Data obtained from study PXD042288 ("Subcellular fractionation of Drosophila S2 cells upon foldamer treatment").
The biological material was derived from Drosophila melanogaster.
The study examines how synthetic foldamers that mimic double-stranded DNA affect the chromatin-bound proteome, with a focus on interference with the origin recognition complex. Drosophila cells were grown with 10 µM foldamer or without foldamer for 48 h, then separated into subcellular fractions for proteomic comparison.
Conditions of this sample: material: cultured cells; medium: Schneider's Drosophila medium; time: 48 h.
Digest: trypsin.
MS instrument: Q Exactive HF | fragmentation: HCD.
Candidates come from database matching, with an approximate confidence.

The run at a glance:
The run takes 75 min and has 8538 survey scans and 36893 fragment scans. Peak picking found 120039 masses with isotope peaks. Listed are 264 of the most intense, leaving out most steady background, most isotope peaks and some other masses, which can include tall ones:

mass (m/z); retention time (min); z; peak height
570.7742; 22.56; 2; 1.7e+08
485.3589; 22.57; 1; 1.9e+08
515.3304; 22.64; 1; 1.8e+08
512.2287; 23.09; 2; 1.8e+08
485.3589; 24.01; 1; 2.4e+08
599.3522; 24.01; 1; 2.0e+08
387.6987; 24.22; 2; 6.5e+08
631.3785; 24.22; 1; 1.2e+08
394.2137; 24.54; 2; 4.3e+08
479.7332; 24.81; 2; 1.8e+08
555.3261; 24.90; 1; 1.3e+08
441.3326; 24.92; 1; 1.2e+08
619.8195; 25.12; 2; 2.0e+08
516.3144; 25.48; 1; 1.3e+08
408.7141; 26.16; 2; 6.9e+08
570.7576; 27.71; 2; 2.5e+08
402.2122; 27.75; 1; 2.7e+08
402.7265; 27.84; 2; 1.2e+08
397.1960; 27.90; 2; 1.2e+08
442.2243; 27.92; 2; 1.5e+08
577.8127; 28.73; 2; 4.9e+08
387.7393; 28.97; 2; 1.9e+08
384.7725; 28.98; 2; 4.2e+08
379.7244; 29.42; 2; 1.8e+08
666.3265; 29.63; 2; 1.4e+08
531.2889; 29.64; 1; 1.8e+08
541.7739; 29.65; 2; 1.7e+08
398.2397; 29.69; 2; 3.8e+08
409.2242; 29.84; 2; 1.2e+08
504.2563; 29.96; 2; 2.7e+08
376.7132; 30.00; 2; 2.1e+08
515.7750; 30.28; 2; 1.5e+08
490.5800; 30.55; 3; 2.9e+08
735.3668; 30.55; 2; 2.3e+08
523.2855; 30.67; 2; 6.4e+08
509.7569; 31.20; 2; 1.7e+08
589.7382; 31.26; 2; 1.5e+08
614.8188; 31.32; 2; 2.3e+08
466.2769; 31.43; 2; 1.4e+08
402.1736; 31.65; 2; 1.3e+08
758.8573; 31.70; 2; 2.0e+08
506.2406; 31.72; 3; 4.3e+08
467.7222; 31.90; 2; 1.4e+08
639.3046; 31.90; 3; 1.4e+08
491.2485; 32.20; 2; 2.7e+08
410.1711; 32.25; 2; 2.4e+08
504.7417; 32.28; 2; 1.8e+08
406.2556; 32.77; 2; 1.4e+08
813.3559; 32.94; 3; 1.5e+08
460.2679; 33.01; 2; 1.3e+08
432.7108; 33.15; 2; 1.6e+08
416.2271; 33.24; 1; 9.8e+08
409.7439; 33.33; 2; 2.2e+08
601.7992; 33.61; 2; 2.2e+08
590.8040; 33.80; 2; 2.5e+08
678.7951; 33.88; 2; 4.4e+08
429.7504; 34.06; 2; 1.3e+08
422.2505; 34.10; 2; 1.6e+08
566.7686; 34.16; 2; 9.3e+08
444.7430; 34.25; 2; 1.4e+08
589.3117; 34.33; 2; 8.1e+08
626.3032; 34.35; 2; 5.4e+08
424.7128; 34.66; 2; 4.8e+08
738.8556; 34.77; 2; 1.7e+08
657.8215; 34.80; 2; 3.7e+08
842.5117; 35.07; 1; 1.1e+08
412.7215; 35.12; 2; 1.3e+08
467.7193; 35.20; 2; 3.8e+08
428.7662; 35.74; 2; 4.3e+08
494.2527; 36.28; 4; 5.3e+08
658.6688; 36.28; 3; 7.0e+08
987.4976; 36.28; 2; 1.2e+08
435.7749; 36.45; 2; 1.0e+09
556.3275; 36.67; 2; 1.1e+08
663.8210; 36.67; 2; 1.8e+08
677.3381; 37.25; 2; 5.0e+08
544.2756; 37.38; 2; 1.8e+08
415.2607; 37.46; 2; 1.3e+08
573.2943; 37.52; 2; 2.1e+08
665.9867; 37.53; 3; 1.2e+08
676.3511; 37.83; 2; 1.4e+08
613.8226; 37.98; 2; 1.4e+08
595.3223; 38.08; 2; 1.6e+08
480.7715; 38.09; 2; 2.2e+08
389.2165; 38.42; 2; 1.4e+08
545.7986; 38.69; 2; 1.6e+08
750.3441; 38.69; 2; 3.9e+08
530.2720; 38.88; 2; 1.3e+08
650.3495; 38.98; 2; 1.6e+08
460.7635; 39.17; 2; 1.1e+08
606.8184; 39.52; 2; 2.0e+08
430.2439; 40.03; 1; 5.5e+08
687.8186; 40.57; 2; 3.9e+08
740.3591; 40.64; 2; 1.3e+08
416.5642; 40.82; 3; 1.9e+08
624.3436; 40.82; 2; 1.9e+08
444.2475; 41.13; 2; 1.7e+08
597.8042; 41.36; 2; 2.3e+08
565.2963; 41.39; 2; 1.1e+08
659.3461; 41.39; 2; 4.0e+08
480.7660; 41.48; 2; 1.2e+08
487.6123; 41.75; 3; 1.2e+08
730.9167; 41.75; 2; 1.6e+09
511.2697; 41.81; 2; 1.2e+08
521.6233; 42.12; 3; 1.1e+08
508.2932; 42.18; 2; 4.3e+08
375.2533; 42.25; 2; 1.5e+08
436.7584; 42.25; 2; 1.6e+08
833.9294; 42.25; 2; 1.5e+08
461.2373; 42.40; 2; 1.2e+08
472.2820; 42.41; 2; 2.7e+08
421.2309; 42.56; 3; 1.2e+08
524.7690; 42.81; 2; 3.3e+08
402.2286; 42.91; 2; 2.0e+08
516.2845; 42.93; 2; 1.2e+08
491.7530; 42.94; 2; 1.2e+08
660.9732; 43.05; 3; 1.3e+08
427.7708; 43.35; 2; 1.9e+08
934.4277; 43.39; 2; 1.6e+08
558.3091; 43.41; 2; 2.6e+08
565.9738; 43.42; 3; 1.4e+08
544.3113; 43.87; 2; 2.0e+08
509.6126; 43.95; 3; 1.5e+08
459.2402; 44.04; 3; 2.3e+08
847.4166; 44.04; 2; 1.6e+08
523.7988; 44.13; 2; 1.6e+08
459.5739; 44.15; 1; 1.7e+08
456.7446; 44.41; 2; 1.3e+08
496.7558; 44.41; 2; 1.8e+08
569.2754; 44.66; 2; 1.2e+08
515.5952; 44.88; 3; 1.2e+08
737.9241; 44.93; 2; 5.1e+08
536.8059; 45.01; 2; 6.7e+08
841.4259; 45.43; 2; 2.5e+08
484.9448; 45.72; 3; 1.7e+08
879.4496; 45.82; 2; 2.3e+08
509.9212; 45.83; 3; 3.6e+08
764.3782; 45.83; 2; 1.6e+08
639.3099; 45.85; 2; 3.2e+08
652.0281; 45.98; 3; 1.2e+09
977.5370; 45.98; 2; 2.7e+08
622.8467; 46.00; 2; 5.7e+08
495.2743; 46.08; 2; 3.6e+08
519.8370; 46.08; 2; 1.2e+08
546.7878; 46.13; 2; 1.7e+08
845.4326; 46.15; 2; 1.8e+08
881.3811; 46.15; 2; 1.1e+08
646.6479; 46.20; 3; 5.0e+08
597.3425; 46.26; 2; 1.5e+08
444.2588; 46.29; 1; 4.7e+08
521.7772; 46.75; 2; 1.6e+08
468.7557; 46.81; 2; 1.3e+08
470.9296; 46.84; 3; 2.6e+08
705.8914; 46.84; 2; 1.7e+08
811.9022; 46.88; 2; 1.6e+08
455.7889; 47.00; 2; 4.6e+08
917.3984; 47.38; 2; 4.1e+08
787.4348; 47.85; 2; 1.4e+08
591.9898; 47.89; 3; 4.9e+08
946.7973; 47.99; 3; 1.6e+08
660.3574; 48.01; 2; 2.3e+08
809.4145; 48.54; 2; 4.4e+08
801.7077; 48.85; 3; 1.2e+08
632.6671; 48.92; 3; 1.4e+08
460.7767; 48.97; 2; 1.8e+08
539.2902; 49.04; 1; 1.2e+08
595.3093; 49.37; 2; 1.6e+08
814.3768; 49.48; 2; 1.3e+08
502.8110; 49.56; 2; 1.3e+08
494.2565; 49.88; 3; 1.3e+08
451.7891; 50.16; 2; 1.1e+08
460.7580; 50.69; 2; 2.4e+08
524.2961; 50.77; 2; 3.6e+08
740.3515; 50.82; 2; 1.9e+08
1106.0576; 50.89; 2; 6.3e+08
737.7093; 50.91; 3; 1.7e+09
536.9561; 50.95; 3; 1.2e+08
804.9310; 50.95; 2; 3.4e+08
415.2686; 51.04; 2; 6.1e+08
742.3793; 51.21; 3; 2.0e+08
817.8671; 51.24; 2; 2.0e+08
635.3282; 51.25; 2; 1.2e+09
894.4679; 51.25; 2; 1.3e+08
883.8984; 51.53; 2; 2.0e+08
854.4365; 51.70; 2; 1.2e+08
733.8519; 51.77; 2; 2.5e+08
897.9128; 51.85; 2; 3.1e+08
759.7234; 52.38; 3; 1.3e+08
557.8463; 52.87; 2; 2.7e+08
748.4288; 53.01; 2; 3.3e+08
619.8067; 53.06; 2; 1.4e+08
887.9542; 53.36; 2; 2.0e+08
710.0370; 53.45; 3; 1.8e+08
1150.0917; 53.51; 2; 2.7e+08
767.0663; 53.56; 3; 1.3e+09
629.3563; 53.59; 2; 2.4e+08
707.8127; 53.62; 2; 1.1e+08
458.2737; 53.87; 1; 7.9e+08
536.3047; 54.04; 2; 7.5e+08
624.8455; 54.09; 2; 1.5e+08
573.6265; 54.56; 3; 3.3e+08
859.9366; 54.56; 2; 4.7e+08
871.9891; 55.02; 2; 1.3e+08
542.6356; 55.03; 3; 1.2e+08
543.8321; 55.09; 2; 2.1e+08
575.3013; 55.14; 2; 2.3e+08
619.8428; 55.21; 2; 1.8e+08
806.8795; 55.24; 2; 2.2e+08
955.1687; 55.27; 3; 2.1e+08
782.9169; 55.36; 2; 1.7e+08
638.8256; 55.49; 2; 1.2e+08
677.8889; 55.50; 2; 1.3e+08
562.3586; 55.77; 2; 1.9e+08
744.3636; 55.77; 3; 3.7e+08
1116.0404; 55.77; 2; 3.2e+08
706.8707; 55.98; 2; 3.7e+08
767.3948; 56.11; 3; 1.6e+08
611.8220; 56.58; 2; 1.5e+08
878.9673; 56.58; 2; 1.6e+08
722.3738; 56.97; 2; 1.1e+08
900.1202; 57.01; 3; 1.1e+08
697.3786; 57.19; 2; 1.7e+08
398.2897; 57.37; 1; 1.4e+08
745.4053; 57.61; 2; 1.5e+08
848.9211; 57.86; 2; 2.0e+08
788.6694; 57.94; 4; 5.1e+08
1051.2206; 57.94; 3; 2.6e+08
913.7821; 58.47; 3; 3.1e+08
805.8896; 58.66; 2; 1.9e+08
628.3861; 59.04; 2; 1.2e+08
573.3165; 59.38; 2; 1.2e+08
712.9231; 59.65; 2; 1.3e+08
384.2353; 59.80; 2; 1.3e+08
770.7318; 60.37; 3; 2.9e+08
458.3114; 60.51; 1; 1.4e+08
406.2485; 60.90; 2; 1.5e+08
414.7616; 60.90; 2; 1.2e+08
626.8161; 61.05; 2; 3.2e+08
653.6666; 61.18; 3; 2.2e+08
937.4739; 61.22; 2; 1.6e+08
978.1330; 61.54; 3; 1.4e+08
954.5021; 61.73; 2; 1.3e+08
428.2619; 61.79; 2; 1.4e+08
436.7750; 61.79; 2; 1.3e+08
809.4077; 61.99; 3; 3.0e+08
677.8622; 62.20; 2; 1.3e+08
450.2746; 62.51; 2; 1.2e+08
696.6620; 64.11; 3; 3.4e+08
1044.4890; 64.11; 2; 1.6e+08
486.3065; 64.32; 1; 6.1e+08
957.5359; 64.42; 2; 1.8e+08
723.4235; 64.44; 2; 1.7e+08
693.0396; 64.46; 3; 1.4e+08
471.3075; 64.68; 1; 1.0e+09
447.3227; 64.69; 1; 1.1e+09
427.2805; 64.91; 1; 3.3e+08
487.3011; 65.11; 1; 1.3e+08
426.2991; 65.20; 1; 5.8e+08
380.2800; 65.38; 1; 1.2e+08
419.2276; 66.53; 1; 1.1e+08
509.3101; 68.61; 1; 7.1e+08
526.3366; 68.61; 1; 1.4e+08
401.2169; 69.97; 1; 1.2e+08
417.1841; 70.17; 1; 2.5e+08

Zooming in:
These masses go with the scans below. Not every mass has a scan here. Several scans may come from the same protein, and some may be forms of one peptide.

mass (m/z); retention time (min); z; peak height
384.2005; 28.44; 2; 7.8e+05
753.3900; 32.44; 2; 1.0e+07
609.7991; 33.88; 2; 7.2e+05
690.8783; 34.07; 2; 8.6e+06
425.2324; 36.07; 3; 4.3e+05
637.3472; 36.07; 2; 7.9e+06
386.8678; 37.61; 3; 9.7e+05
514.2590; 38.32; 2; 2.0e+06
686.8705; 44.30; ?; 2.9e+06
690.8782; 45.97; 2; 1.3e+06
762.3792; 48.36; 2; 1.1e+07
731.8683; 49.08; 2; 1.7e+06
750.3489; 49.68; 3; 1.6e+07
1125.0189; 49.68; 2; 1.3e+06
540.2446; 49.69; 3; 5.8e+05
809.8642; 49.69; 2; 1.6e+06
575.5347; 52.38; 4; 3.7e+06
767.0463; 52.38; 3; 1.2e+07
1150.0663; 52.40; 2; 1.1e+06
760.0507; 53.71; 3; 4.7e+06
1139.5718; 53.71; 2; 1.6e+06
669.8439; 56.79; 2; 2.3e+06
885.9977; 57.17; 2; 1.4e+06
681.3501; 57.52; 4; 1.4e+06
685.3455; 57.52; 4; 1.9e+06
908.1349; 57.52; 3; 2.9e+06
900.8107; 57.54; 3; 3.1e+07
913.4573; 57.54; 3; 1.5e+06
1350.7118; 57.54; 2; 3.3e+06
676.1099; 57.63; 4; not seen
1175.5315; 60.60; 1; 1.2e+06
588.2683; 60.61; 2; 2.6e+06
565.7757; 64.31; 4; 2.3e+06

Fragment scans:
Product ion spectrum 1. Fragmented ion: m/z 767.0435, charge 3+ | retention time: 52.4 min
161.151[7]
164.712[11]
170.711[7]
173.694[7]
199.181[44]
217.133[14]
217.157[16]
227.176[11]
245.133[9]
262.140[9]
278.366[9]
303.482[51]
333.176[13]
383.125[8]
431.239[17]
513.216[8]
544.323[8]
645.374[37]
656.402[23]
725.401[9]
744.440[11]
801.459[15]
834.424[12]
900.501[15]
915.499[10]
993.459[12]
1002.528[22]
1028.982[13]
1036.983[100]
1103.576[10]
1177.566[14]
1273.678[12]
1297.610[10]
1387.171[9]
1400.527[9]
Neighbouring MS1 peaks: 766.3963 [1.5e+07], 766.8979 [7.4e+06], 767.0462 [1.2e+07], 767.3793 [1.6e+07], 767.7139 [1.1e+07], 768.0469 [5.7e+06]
Identified fragments: 431.239 (y4), 544.323 (y5 +L), 645.374 (y6 +T), 744.440 (y7 +V), 801.459 (y8 +G), 915.499 (y9 +N), 1002.528 (y10 +S), 1103.576 (y11 +T), 1273.678 (y13 +GL), 993.459 (y19^2), 1036.983 (y20^2 +S), 227.176 (b2 +LI), 1297.610 (b12), 199.181 (a2)
Potential peptides: {"LISGFDQQDGLTSNGVTLAGQR + a sodium ion in place of a proton (+21.982 Da) (site open)": 0.90}
Protein: Profilin (chic, P25843)

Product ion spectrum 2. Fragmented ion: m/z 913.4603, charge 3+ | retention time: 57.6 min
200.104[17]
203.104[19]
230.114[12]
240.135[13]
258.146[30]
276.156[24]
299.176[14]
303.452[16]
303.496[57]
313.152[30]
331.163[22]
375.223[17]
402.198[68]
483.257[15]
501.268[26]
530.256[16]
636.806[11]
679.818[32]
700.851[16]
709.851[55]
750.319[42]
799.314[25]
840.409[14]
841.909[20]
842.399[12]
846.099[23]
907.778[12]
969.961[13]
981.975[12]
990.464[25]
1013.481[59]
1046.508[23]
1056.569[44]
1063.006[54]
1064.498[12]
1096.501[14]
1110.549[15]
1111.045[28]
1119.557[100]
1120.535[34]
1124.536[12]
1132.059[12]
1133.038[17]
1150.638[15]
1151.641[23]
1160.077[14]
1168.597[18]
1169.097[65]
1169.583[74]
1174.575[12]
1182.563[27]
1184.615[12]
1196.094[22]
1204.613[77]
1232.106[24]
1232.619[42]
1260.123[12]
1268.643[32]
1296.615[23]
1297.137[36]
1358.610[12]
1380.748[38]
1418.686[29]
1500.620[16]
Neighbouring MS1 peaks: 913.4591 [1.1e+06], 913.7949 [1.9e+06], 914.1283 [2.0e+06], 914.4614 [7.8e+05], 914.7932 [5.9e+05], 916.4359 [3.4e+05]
Identified fragments: 276.156 (y2 +EK), 375.223 (y3 +V), 1056.569 (y10), 1184.615 (y11 +Q), 1380.748 (y13 +PV), 969.961 (y17^2), 1013.481 (y18^2 +S), 1063.006 (y19^2 +V), 1119.557 (y20^2 +I), 1169.097 (y21^2 +V), 1204.613 (y22^2 +A), 1268.643 (y23^2 +Q), 846.099 (y23^3), 203.104 (b2 +TT), 331.163 (b3 +Q), 402.198 (b4 +A), 501.268 (b5 +V), 1358.610 (b12), 258.146 (y2-H2O), 1110.549 (y20-H2O^2), 1111.045 (y20-NH3^2), 1160.077 (y21-H2O^2), 1196.094 (y22-NH3^2), 1260.123 (y23-NH3^2), 313.152 (b3-H2O), 483.257 (b5-H2O), 907.778 (parent-NH3^3), 200.104 (int(QA)), 230.114 (int(TQ))
Potential peptides: {"TTQAVIVSIYEDPVQPQQAASVVEK, carrying a potassium ion in place of a proton (+37.956 Da) at an undetermined site": 0.90}
Protein: Profilin (chic, P25843)

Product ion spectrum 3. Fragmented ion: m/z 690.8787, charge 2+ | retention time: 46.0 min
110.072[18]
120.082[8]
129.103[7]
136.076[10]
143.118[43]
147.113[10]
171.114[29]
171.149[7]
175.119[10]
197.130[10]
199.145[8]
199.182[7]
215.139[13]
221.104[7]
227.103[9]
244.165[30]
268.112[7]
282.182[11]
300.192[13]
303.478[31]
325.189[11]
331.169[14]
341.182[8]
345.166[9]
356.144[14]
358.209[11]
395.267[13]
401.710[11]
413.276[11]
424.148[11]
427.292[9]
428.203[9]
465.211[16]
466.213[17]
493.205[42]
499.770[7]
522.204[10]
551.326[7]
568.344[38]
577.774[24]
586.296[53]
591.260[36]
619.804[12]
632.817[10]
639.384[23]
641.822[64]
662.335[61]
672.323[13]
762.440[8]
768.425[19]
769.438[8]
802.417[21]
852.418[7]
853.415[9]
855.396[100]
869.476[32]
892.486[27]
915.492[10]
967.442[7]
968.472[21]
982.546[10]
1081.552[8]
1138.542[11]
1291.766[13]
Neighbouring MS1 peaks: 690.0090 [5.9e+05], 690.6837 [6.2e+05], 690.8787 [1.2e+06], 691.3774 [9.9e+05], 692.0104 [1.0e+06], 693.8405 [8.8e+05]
Identified fragments: 175.119 (y1 +R), 586.296 (y5), 855.396 (y8 +PGD), 428.203 (y8^2), 968.472 (y9 +L), 199.145 (b2 +VV), 300.192 (b3 +T), 413.276 (b4 +L), 282.182 (b3-H2O), 395.267 (b4-H2O), 171.149 (a2), 427.292 (int(VTLL))
Potential peptides: {"VVTLLPGDPAQDR": 0.99}
Protein: glutathione-specific gamma-glutamylcyclotransferase (Dmel\CG2540, Q9VYK7)

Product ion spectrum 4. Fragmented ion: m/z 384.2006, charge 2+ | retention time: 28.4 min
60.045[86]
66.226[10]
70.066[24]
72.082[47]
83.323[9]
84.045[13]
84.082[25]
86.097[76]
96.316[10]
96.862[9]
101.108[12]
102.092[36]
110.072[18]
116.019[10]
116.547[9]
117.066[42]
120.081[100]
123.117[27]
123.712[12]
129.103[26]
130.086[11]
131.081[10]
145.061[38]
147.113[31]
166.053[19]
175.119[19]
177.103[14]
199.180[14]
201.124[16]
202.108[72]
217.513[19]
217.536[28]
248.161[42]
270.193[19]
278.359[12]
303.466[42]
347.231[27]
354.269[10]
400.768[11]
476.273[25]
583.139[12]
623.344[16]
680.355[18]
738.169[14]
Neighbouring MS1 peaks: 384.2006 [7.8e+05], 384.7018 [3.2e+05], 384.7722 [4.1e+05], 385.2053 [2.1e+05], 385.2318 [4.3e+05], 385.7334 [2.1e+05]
Identified fragments: 147.113 (y1 +K), 248.161 (y2 +T), 347.231 (y3 +V), 476.273 (y4 +E), 623.344 (y5 +F), 680.355 (y6 +G), 145.061 (b2 +SG), 129.103 (y1-H2O), 130.086 (y1-NH3), 60.045 (a1), 117.066 (a2), 201.124 (int(VT)), 72.082 (imm V), 84.045 (imm E-H2O), 84.082 (imm K-NH3), 101.108 (imm K), 120.081 (imm F)
Potential peptides: {"SGFEVTK": 0.99}
Protein: Profilin (chic, P25843)

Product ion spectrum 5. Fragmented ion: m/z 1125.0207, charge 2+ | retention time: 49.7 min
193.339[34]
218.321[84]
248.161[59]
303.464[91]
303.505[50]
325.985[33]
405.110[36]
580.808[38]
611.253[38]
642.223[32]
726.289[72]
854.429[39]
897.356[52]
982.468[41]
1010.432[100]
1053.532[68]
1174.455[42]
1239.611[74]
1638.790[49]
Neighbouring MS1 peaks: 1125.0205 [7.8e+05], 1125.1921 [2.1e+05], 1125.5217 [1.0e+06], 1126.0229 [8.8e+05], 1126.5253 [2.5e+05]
Identified fragments: 248.161 (y2 +TK), 854.429 (y8), 982.468 (y9 +Q), 1053.532 (y10 +A), 1239.611 (y11 +W), 1638.790 (y15), 611.253 (b6), 726.289 (b7 +D), 897.356 (b9 +GN), 1010.432 (b10 +I)
Potential peptides: {"AC[+58.0055]IAGHDGNIWAQSSGFEVTK": 0.90}
Protein: Profilin (chic, P25843)

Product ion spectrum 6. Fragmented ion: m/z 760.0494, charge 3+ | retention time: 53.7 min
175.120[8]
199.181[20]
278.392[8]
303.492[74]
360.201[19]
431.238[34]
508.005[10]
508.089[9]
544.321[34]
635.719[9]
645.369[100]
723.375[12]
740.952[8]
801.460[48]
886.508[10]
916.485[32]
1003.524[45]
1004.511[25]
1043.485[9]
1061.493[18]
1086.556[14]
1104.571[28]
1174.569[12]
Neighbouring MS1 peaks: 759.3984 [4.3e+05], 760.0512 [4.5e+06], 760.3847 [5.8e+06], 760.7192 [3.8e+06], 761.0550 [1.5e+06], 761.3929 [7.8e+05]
Compared with scan 1, this peptide measures about 20.98 Da lighter. Shared peaks include that scan's y4, y5, y6 and y8.
Identified fragments: 175.120 (y1 +R), 360.201 (y3 +GQ), 431.238 (y4 +A), 544.321 (y5 +L), 645.369 (y6 +T), 801.460 (y8 +GV), 916.485 (y9 +N(deam)), 1003.524 (y10 +S), 1104.571 (y11 +T), 1061.493 (b10), 1174.569 (b11 +L), 1086.556 (y11-H2O), 1043.485 (b10-H2O), 199.181 (a2)
Potential peptides: {"LISGFDQQDGLTSN(deam)GVTLAGQR": 0.90}
Protein: Profilin (chic, P25843)

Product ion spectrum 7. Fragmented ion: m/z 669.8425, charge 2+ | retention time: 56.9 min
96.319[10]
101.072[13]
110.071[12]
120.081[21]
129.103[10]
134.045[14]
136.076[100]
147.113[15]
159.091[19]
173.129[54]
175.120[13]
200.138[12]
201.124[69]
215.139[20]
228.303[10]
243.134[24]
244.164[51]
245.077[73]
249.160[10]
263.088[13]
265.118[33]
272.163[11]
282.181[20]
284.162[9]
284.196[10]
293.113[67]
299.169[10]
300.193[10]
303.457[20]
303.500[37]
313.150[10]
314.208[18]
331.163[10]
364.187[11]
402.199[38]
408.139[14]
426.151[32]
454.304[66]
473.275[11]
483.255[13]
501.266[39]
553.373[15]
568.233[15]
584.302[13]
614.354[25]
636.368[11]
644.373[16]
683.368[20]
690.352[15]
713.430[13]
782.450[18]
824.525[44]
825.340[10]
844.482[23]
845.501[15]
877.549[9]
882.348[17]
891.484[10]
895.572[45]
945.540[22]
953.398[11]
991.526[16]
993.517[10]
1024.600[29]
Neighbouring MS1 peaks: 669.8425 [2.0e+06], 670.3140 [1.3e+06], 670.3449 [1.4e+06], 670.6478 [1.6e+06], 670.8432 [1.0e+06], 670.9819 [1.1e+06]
Relative to scan 2, the neutral mass is about 1399.69 Da lighter. The peaks in common include scan 2's b3, b4 and b5.
Identified fragments: 134.045 (y1 +D), 263.088 (y2 +E), 426.151 (y3 +Y), 331.163 (b3 +TTQ), 402.199 (b4 +A), 501.266 (b5 +V), 614.354 (b6 +I), 713.430 (b7 +V), 245.077 (y2-H2O), 408.139 (y3-H2O), 313.150 (b3-H2O), 483.255 (b5-H2O), 782.450 (b8-H2O), 473.275 (a5), 282.181 (int(IVS-H2O)), 284.196 (int(AVI)), 300.193 (int(IVS)), 364.187 (int(SIY)), 101.072 (imm Q), 136.076 (imm Y)
Potential peptides: {"TTQAVIVSIYED": 0.99}
Protein: Profilin (chic, P25843)

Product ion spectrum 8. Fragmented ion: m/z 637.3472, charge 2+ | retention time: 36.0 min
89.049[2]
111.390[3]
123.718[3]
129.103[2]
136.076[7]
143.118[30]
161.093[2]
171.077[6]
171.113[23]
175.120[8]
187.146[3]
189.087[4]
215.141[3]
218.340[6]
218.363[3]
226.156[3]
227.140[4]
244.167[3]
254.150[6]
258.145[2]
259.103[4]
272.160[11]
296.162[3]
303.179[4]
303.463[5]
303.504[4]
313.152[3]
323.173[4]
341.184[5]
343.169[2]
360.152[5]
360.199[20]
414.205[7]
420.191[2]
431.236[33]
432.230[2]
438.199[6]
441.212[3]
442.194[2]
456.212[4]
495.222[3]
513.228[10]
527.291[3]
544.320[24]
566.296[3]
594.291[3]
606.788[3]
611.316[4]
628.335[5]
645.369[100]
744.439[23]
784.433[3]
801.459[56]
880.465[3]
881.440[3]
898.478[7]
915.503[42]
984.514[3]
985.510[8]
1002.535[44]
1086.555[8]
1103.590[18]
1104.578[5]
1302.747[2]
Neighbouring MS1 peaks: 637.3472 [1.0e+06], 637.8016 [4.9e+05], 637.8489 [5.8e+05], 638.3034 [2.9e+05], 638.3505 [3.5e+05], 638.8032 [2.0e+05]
Against scan 6, the neutral mass is about 1004.45 Da lighter. Recurring here: that scan's y1, y3, y4, y5, y6 and y8.
Identified fragments: 175.120 (y1 +R), 303.179 (y2 +Q), 360.199 (y3 +G), 431.236 (y4 +A), 544.320 (y5 +L), 645.369 (y6 +T), 744.439 (y7 +V), 801.459 (y8 +G), 915.503 (y9 +N), 1002.535 (y10 +S), 1103.590 (y11 +T), 171.113 (b2 +GL), 272.160 (b3 +T), 343.169 (y3-NH3), 527.291 (y5-NH3), 784.433 (y8-NH3), 898.478 (y9-NH3), 985.510 (y10-NH3), 1086.555 (y11-NH3), 254.150 (b3-H2O), 341.184 (b4-H2O), 456.212 (b5-NH3), 513.228 (b6-NH3), 611.316 (b7-H2O), 143.118 (a2), 244.167 (a3), 161.093 (int(TS-CO)), 171.077 (int(TS-H2O)), 187.146 (int(LT-CO)), 189.087 (int(TS)), 215.141 (int(LT)), 258.145 (int(GVT)), 259.103 (int(SNG)), 360.152 (int(TSNG))
Potential peptides: {"GLTSNGVTLAGQR": 0.99}
Protein: Profilin (chic, P25843)

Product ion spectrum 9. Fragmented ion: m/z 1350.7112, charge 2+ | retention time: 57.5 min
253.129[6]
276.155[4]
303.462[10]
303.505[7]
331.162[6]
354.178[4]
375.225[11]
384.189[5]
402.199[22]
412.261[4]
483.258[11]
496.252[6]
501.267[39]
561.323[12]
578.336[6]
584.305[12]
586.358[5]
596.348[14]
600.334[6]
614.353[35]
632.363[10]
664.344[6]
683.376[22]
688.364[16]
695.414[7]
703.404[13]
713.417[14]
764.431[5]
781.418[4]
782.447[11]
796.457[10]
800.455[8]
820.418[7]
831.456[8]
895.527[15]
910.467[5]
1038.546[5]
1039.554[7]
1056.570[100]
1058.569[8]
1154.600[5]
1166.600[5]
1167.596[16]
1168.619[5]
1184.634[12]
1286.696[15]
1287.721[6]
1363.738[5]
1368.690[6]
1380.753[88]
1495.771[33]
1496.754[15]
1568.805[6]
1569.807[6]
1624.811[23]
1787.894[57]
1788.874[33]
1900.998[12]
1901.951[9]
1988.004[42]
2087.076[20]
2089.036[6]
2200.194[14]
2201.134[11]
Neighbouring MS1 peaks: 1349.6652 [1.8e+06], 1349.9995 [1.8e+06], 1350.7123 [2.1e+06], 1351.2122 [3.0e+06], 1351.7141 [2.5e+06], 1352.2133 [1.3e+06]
Compared with scan 2, this peptide measures about 37.95 Da lighter. Recurring here: scan 2's b3, b4, b5, y2, y3, y10, y11 and y13.
Identified fragments: 276.155 (y2 +EK), 375.225 (y3 +V), 561.323 (y5 +SV), 632.363 (y6 +A), 703.404 (y7 +A), 831.456 (y8 +Q), 1056.570 (y10 +PQ), 1184.634 (y11 +Q), 1380.753 (y13 +PV), 1495.771 (y14 +D), 1624.811 (y15 +E), 1787.894 (y16 +Y), 1900.998 (y17 +I), 1988.004 (y18 +S), 2087.076 (y19 +V), 331.162 (b3 +TTQ), 402.199 (b4 +A), 501.267 (b5 +V), 614.353 (b6 +I), 713.417 (b7 +V), 800.455 (b8 +S), 1038.546 (y10-H2O), 1039.554 (y10-NH3), 1166.600 (y11-H2O), 1167.596 (y11-NH3), 1363.738 (y13-NH3), 384.189 (b4-H2O), 483.258 (b5-H2O), 596.348 (b6-H2O), 695.414 (b7-H2O), 782.447 (b8-H2O), 895.527 (b9-H2O), 586.358 (a6), 354.178 (int(QPQ)), 496.252 (int(PQQAA))
Potential peptides: {"TTQAVIVSIYEDPVQPQQAASVVEK": 0.99}
Protein: Profilin (chic, P25843)

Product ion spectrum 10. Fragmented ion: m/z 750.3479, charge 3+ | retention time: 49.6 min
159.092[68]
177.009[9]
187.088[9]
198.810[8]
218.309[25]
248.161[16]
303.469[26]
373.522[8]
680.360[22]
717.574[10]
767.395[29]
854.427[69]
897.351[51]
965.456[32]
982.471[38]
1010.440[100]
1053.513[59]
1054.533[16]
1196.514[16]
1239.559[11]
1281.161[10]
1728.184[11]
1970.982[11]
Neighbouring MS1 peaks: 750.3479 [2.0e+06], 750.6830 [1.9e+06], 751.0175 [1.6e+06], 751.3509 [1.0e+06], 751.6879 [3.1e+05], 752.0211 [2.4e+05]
Same neutral mass as scan 5, at another charge and at about the same time. Shared peaks include scan 5's b9, b10, y2, y8, y9 and y10.
Identified fragments: 248.161 (y2 +TK), 680.360 (y6), 767.395 (y7 +S), 854.427 (y8 +S), 982.471 (y9 +Q), 1053.513 (y10 +A), 897.351 (b9), 1010.440 (b10 +I), 1196.514 (b11 +W), 965.456 (y9-NH3), 159.092 (imm W)
Potential peptides: {"AC[+58.0055]IAGHDGNIWAQSSGFEVTK": 0.90}
Protein: Profilin (chic, P25843)

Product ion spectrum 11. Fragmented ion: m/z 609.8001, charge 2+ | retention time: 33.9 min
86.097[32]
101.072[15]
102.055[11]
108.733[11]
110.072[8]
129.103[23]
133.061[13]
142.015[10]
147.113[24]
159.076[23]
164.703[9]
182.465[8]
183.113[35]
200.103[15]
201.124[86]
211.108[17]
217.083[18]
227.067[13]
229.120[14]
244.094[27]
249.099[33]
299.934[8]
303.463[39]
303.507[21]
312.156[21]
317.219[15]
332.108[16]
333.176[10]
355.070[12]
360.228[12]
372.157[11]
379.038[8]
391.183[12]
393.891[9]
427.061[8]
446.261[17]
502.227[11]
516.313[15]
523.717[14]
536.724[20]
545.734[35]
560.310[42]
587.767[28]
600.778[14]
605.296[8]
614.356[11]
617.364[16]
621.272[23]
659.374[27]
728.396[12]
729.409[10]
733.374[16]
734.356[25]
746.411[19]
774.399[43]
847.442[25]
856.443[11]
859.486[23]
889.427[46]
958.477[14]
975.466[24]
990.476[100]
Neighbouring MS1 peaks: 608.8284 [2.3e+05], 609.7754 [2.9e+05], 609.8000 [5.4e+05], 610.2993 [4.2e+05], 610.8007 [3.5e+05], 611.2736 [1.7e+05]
Identified fragments: 147.113 (y1 +K), 391.183 (y3 +ED), 621.272 (y5 +TE), 734.356 (y6 +L), 847.442 (y7 +L), 244.094 (b2 +DQ), 129.103 (y1-H2O), 958.477 (y8-NH3), 227.067 (b2-NH3), 86.097 (imm L/I), 101.072 (imm Q), 102.055 (imm E)
Potential peptides: {"DQQLLTEEDK": 0.90}
Protein: Formin-like protein (Frl, Q9VUC6)

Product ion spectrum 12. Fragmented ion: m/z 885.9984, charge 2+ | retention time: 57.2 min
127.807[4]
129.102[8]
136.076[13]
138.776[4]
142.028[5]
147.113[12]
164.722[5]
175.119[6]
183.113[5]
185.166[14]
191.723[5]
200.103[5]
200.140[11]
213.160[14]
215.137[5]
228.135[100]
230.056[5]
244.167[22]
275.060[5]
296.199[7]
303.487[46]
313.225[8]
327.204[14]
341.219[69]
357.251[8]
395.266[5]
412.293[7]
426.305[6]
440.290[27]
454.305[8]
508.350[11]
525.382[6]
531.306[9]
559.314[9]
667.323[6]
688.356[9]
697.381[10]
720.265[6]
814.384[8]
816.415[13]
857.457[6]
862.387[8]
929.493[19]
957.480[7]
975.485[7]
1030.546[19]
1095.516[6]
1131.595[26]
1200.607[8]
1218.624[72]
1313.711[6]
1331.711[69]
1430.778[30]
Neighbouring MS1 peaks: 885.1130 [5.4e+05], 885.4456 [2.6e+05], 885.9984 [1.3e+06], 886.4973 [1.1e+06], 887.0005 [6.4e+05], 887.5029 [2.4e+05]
Identified fragments: 147.113 (y1 +K), 244.167 (y2 +P), 357.251 (y3 +L), 559.314 (y5 +SD), 688.356 (y6 +E), 816.415 (y7 +Q), 929.493 (y8 +L), 1030.546 (y9 +T), 1131.595 (y10 +T), 1218.624 (y11 +S), 1331.711 (y12 +L), 1430.778 (y13 +V), 228.135 (b2 +LN), 341.219 (b3 +I), 440.290 (b4 +V), 129.102 (y1-H2O), 1200.607 (y11-H2O), 1313.711 (y12-H2O), 200.140 (a2), 313.225 (a3), 412.293 (a4), 185.166 (int(IV-CO)), 213.160 (int(IV)), 327.204 (int(NIV))
Potential peptides: {"LNIVLSTTLQESDLPK": 0.99}
Protein: Dihydrofolate reductase (Dhfr, P17719)

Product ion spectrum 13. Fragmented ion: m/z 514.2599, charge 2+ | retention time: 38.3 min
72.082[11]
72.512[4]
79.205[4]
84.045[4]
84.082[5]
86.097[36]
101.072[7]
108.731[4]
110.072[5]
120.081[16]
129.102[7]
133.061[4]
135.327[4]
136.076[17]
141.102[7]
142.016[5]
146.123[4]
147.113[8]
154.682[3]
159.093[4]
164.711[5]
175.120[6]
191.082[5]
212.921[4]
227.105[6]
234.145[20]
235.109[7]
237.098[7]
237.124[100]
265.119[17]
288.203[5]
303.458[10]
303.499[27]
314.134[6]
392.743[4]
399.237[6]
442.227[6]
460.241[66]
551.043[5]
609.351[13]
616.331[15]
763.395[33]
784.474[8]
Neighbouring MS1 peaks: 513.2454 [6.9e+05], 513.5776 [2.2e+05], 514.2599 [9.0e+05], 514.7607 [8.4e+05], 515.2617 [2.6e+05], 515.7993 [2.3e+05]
Identified fragments: 147.113 (y1 +K), 234.145 (y2 +S), 460.241 (y4 +PE), 616.331 (y6 +GV), 763.395 (y7 +F), 265.119 (b2 +TY), 129.102 (y1-H2O), 442.227 (y4-H2O), 237.124 (a2), 227.105 (int(PE)), 314.134 (int(PES)), 72.082 (imm V), 84.045 (imm E-H2O), 84.082 (imm K-NH3), 120.081 (imm F), 136.076 (imm Y)
Potential peptides: {"TYFGVPESK": 0.99}
Protein: Dihydrofolate reductase (Dhfr, P17719)

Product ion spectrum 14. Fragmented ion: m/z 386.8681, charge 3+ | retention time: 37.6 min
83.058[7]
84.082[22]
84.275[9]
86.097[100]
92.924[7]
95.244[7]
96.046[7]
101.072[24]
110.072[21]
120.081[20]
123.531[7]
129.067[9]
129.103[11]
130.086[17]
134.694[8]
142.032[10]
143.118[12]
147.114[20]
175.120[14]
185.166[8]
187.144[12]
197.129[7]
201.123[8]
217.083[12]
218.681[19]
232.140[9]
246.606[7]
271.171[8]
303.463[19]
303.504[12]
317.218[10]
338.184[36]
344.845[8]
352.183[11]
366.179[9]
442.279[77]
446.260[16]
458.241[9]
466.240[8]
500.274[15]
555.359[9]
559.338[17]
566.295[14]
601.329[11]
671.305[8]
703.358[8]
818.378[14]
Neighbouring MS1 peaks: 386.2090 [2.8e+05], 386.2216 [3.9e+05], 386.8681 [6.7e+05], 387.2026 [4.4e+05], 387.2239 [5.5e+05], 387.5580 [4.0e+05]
Identified fragments: 175.120 (y1 +R), 338.184 (y2 +Y), 566.295 (y4 +LD), 703.358 (y5 +H), 352.183 (y5^2), 818.378 (y6 +D), 466.240 (y7^2 +L), 129.067 (b2 +GA), 101.072 (a2), 366.179 (int(LDH)), 86.097 (imm L/I), 110.072 (imm H)
Potential peptides: {"GAVLDHLDYR": 0.99}
Protein: glutathione-specific gamma-glutamylcyclotransferase (Dmel\CG2540, Q9VYK7)

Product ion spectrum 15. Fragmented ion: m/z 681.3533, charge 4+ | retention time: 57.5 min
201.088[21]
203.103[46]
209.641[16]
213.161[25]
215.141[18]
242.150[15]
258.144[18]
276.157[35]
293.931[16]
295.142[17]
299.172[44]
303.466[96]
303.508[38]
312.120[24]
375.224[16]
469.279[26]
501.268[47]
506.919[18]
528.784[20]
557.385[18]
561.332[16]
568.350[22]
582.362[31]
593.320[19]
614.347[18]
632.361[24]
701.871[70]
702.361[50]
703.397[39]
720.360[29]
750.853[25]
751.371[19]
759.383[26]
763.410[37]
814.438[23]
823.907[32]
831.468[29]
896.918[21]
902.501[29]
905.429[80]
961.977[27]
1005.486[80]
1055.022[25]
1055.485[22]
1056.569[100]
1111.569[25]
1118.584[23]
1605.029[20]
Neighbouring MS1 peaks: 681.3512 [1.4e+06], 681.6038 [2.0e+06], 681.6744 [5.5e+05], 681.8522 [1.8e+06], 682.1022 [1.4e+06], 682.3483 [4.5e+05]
Relative to scan 9, this peptide measures about 21.98 Da heavier. The peaks in common include that scan's b6, y2, y3, y5, y6, y7, y8 and y10.
Identified fragments: 276.157 (y2 +EK), 375.224 (y3 +V), 561.332 (y5 +SV), 632.361 (y6 +A), 703.397 (y7 +A), 831.468 (y8 +Q), 1056.569 (y10 +PQ), 528.784 (y10^2), 759.383 (y14^2), 823.907 (y15^2 +E), 905.429 (y16^2 +Y), 961.977 (y17^2 +I), 1005.486 (y18^2 +S), 1055.022 (y19^2 +V), 1111.569 (y20^2 +I), 203.103 (b2 +TT), 501.268 (b5 +QAV), 614.347 (b6 +I), 258.144 (y2-H2O), 814.438 (y8-NH3), 896.918 (y16-NH3^2), 213.161 (int(VI)), 299.172 (int(QAV))
Potential peptides: {"TTQAVIVSIYEDPVQPQQAASVVEK, carrying a sodium ion in place of a proton (+21.982 Da) at an undetermined site": 0.90}
Protein: Profilin (chic, P25843)

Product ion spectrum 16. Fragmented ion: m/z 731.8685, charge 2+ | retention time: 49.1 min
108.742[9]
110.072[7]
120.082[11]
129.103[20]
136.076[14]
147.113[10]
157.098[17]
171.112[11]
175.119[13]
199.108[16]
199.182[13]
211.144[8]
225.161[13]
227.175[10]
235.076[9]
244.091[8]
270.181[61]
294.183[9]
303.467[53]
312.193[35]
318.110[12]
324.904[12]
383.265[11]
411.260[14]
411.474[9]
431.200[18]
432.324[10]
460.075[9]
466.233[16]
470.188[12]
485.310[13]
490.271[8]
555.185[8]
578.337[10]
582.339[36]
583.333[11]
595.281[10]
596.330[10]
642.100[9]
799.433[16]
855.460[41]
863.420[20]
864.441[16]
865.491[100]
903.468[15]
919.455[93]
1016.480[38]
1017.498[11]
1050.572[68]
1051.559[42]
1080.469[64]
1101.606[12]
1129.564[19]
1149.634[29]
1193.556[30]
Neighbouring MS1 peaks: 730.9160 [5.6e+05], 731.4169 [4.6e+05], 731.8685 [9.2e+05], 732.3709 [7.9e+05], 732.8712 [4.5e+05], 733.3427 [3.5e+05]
Identified fragments: 147.113 (y1 +K), 466.233 (y4 +TAM[+15.9949]), 595.281 (y5 +E), 919.455 (y8 +PNL), 1080.469 (y9 +C[+58.0055]), 1193.556 (y10 +L), 157.098 (b2 +GV), 270.181 (b3 +L), 383.265 (b4 +L), 855.460 (y8-CH4SO), 129.103 (a2)
Potential peptides: {"GVLLC[+58.0055]PNLETAM[+15.9949]K": 0.90}
Protein: Dihydrofolate reductase (Dhfr, P17719)

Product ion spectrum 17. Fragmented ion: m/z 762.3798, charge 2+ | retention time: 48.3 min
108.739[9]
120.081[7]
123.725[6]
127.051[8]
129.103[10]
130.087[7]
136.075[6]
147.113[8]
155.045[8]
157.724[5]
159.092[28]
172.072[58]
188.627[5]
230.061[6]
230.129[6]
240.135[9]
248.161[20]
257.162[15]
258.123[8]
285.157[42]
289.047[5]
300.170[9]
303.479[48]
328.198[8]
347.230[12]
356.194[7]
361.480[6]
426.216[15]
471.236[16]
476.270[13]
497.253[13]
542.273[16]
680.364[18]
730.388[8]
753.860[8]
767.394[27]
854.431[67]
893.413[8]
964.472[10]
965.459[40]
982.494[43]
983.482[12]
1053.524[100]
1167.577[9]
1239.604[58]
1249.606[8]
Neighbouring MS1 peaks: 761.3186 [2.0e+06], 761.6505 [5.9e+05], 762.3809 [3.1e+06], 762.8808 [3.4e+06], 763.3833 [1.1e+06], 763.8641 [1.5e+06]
Relative to scan 4, the neutral mass is about 756.36 Da heavier. Recurring here: that scan's y1, y2, y3, y4 and y6.
Identified fragments: 147.113 (y1 +K), 248.161 (y2 +T), 347.230 (y3 +V), 476.270 (y4 +E), 680.364 (y6 +GF), 767.394 (y7 +S), 854.431 (y8 +S), 982.494 (y9 +Q), 1053.524 (y10 +A), 1239.604 (y11 +W), 172.072 (b2 +GN), 285.157 (b3 +I), 471.236 (b4 +W), 542.273 (b5 +A), 129.103 (y1-H2O), 130.087 (y1-NH3), 964.472 (y9-H2O), 965.459 (y9-NH3), 155.045 (b2-NH3), 257.162 (a3), 753.860 (parent-NH3^2), 230.129 (int(WA-CO)), 258.123 (int(WA)), 300.170 (int(IW)), 120.081 (imm F), 159.092 (imm W)
Potential peptides: {"GNIWAQSSGFEVTK": 0.99}
Protein: Profilin (chic, P25843)

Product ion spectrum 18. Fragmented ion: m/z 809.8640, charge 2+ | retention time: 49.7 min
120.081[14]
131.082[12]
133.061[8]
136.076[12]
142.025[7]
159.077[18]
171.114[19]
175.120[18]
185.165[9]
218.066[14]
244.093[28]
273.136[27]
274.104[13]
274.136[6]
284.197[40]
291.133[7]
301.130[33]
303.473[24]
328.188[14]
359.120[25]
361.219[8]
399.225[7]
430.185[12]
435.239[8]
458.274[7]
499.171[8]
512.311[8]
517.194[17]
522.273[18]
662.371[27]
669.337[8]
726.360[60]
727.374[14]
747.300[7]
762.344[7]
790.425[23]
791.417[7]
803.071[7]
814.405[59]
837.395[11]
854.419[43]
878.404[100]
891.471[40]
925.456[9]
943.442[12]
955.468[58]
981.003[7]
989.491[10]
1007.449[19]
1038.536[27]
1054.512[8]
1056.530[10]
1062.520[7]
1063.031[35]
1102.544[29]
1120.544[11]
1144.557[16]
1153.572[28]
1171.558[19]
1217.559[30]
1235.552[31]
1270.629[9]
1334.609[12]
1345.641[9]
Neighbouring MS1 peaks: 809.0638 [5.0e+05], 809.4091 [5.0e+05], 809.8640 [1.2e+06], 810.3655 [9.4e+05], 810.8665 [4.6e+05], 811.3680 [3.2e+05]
Identified fragments: 175.120 (y1 +R), 435.239 (y3 +M(ox)L), 522.273 (y4 +S), 669.337 (y5 +F), 726.360 (y6 +G), 854.419 (y7 +Q), 955.468 (y8 +T), 1102.544 (y9 +F), 1217.559 (y10 +D), 1345.641 (y11 +Q), 159.077 (b2 +SA), 274.104 (b3 +D), 517.194 (b5 +QD), 458.274 (y4-CH4SO), 790.425 (y7-CH4SO), 837.395 (y7-NH3), 891.471 (y8-CH4SO), 1038.536 (y9-CH4SO), 1153.572 (y10-CH4SO), 499.171 (b5-H2O), 747.300 (b7-H2O), 131.082 (a2), 359.120 (int(DQD)), 120.081 (imm F)
Potential peptides: {"SADQDFTQGFSM(ox)LR": 0.99}
Protein: glutathione-specific gamma-glutamylcyclotransferase (Dmel\CG2540, Q9VYK7)
Looks chimeric with: AVLVDLEPGTM(ox)DSVR (2+), giving 171.114 (b2), 284.197 (b3), 361.219 (y3), 878.404 (y8), 1007.449 (y9), 1235.552 (y11)

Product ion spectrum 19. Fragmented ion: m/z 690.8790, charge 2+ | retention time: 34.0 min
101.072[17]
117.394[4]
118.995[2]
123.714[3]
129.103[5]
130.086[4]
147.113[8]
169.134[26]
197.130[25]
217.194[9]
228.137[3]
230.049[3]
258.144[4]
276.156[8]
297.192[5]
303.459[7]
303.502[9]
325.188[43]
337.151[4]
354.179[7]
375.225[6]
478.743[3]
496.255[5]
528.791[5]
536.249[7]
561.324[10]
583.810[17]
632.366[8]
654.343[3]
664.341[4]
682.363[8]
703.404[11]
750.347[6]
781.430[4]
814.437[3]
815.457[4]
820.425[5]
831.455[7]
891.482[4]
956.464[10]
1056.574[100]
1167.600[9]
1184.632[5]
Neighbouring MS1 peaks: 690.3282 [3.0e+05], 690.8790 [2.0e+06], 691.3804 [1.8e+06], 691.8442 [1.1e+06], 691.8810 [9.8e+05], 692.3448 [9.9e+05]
Against scan 9, the neutral mass is about 1319.66 Da lighter. Shared peaks include scan 9's y2, y3, y5, y6, y7, y8, y10 and y11.
Identified fragments: 147.113 (y1 +K), 276.156 (y2 +E), 375.225 (y3 +V), 561.324 (y5 +SV), 632.366 (y6 +A), 703.404 (y7 +A), 831.455 (y8 +Q), 1056.574 (y10 +PQ), 528.791 (y10^2), 1184.632 (y11 +Q), 197.130 (b2 +PV), 325.188 (b3 +Q), 820.425 (b8), 129.103 (y1-H2O), 130.086 (y1-NH3), 258.144 (y2-H2O), 814.437 (y8-NH3), 1167.600 (y11-NH3), 583.810 (y11-H2O^2), 169.134 (a2), 297.192 (a3), 682.363 (parent-NH3^2), 228.137 (int(VQ)), 354.179 (int(QPQ)), 496.255 (int(PQQAA)), 101.072 (imm Q)
Potential peptides: {"PVQPQQAASVVEK": 0.99}
Protein: Profilin (chic, P25843)

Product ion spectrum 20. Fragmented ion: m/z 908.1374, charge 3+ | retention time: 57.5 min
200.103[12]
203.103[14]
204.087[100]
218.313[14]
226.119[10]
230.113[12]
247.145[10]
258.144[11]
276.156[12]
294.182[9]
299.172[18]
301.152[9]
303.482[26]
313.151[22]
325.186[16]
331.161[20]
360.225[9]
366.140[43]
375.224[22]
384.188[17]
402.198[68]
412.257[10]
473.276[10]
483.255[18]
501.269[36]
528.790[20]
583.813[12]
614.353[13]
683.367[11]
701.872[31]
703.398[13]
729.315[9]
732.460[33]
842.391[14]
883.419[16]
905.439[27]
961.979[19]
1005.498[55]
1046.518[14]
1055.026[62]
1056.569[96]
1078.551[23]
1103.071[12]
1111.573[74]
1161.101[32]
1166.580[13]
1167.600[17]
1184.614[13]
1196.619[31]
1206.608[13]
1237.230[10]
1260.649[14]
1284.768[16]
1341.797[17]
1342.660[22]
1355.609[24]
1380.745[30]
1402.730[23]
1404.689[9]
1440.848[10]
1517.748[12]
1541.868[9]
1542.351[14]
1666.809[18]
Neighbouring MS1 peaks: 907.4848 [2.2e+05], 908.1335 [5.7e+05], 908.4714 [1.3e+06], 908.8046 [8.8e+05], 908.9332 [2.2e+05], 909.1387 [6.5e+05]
Same neutral mass as scan 15, at another charge and at about the same time. Shared peaks include scan 15's y7, y10, y10^2, y16^2, y17^2, y18^2, y19^2 and y20^2.
Identified fragments: 276.156 (y2 +EK), 375.224 (y3 +V), 703.398 (y7), 1056.569 (y10 +PQQ), 528.790 (y10^2), 1184.614 (y11 +Q), 1380.745 (y13 +PV), 1517.748 (y14 +D(na)), 905.439 (y16^2 +YE), 961.979 (y17^2 +I), 1005.498 (y18^2 +S), 1055.026 (y19^2 +V), 1111.573 (y20^2 +I), 1161.101 (y21^2 +V), 1196.619 (y22^2 +A), 1260.649 (y23^2 +Q), 203.103 (b2 +TT), 331.161 (b3 +Q), 402.198 (b4 +A), 501.269 (b5 +V), 614.353 (b6 +I), 1342.660 (b12), 1666.809 (b15 +PVQ), 258.144 (y2-H2O), 1167.600 (y11-NH3), 583.813 (y11-H2O^2), 1046.518 (y19-NH3^2), 1103.071 (y20-NH3^2), 313.151 (b3-H2O), 384.188 (b4-H2O), 483.255 (b5-H2O), 473.276 (a5), 200.103 (int(QA)), 226.119 (int(QP)), 230.113 (int(TQ)), 299.172 (int(QAV)), 301.152 (int(TQA)), 325.186 (int(PVQ)), 412.257 (int(QAVI))
Potential peptides: {"TTQAVIVSIYEDPVQPQQAASVVEK with a sodium ion in place of a proton (+21.982 Da) (unlocalised)": 0.90}
Protein: Profilin (chic, P25843)

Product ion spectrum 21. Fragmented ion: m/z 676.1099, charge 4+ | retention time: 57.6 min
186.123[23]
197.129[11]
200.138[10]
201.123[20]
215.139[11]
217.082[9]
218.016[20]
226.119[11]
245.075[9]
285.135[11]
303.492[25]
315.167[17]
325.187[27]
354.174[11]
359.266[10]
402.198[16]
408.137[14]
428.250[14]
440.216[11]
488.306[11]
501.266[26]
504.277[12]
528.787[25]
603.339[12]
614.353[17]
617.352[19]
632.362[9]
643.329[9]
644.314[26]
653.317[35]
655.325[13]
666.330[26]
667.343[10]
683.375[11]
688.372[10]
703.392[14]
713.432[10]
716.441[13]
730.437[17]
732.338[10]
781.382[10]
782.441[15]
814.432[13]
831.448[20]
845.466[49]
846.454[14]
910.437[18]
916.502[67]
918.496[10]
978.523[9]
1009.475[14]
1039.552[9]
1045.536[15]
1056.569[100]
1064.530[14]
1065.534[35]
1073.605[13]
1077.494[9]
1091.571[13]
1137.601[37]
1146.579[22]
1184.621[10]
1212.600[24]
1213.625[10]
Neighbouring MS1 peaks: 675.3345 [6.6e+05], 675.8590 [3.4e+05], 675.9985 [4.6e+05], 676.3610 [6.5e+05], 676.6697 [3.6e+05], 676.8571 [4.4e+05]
Identified fragments: 632.362 (y6), 703.392 (y7 +A), 831.448 (y8 +Q), 1056.569 (y10 +PQ), 528.787 (y10^2), 1184.621 (y11 +Q), 402.198 (b4), 501.266 (b5 +V), 614.353 (b6 +I), 814.432 (y8-NH3), 1039.552 (y10-NH3), 1091.571 (y20-H2O^2), 782.441 (b8-H2O), 325.187 (int(PVQ)), 354.174 (int(QPQ)), 408.137 (int(YED)), 440.216 (int(DPVQ))
Potential peptides: {"TTQAVIVSIYEDPVQPQQAASVVEK picked at isotope +1": 0.90}
Protein: Profilin (chic, P25843)

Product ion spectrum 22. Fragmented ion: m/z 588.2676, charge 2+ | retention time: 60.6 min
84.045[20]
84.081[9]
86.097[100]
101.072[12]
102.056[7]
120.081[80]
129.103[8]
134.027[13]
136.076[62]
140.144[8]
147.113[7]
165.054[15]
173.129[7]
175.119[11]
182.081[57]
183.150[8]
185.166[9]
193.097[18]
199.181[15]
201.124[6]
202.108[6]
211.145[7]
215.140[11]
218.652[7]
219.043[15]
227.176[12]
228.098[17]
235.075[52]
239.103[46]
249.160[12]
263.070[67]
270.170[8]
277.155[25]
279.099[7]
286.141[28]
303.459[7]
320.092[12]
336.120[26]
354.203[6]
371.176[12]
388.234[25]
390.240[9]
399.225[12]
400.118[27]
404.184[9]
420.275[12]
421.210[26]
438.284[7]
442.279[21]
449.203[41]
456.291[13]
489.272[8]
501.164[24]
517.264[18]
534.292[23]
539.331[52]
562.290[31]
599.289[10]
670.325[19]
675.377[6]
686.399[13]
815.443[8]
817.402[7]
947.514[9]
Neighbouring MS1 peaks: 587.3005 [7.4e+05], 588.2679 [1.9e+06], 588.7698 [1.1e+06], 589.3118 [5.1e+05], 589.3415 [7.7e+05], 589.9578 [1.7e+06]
Identified fragments: 182.081 (y1 +Y), 239.103 (y2 +G), 400.118 (y3 +C[+58.0055]), 501.164 (y4 +T), 286.141 (b3 +LGD), 449.203 (b4 +Y), 562.290 (b5 +L), 675.377 (b6 +I), 421.210 (a4), 534.292 (a5), 320.092 (int(TC[+58.0055]G)), 336.120 (int(GDY)), 390.240 (int(YLI)), 86.097 (imm L/I), 136.076 (imm Y)
Potential peptides: {"LGDYLITC[+58.0055]GY": 0.90}
Protein: Profilin (chic, P25843)

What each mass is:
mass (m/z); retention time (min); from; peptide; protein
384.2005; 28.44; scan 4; SGFEVTK; chic
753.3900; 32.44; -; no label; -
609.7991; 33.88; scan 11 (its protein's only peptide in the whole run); DQQLLTEEDK; Frl (rests on one peptide)
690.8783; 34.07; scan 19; PVQPQQAASVVEK; chic
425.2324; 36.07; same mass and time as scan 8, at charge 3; GLTSNGVTLAGQR; chic
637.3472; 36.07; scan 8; GLTSNGVTLAGQR; chic
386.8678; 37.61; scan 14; GAVLDHLDYR; glutathione-specific gamma-glutamylcyclotransferase (Q9VYK7)
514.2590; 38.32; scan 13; TYFGVPESK; Dhfr
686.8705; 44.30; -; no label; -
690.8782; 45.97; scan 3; VVTLLPGDPAQDR; glutathione-specific gamma-glutamylcyclotransferase (Q9VYK7)
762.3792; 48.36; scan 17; GNIWAQSSGFEVTK; chic
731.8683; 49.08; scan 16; GVLLC[+58.0055]PNLETAM[+15.9949]K; Dhfr
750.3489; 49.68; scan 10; AC[+58.0055]IAGHDGNIWAQSSGFEVTK; chic
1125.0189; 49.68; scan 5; AC[+58.0055]IAGHDGNIWAQSSGFEVTK; chic
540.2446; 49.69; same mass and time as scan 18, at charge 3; SADQDFTQGFSM(ox)LR; glutathione-specific gamma-glutamylcyclotransferase (Q9VYK7)
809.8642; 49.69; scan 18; SADQDFTQGFSM(ox)LR; glutathione-specific gamma-glutamylcyclotransferase (Q9VYK7)
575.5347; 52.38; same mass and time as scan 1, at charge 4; LISGFDQQDGLTSNGVTLAGQR and a sodium ion in place of a proton (+21.982 Da), position not fixed by the fragments; chic
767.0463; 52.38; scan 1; LISGFDQQDGLTSNGVTLAGQR plus a sodium ion in place of a proton (+21.982 Da), site not determined; chic
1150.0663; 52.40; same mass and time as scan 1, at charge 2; LISGFDQQDGLTSNGVTLAGQR and a sodium ion in place of a proton (+21.982 Da), position not fixed by the fragments; chic
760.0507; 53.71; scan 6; LISGFDQQDGLTSN(deam)GVTLAGQR; chic
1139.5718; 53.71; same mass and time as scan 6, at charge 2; LISGFDQQDGLTSN(deam)GVTLAGQR; chic
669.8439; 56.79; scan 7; TTQAVIVSIYED; chic
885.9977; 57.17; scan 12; LNIVLSTTLQESDLPK; Dhfr
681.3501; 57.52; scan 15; TTQAVIVSIYEDPVQPQQAASVVEK + a sodium ion in place of a proton (+21.982 Da) (site open); chic
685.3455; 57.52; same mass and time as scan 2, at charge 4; TTQAVIVSIYEDPVQPQQAASVVEK with a potassium ion in place of a proton (+37.956 Da); the site is not settled; chic
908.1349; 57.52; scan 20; TTQAVIVSIYEDPVQPQQAASVVEK and a sodium ion in place of a proton (+21.982 Da), position not fixed by the fragments; chic
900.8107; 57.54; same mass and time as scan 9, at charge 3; TTQAVIVSIYEDPVQPQQAASVVEK; chic
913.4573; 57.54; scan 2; TTQAVIVSIYEDPVQPQQAASVVEK, carrying a potassium ion in place of a proton (+37.956 Da) at an undetermined site; chic
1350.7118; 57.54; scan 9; TTQAVIVSIYEDPVQPQQAASVVEK; chic
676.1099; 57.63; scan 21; TTQAVIVSIYEDPVQPQQAASVVEK picked at isotope +1; chic
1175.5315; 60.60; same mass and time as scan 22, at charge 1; LGDYLITC[+58.0055]GY; chic
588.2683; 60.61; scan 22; LGDYLITC[+58.0055]GY; chic
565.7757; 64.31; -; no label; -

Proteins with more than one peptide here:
- Scans 1, 2, 4, 5, 6, 7, 8, 9, 10, 15, 17, 19, 20, 21 and 22: 9 peptides of Profilin (chic, P25843). These scans cover residues 20-40, 46-67 and 92-126 of its 126 residues.
- Scans 3, 14 and 18: 3 peptides of glutathione-specific gamma-glutamylcyclotransferase (Dmel\CG2540, Q9VYK7). These scans cover residues 41-54, 122-134 and 148-157 of its 311 residues.
- Scans 12, 13 and 16: 3 peptides of Dihydrofolate reductase (Dhfr, P17719). These scans cover residues 55-63 and 70-98 of its 182 residues.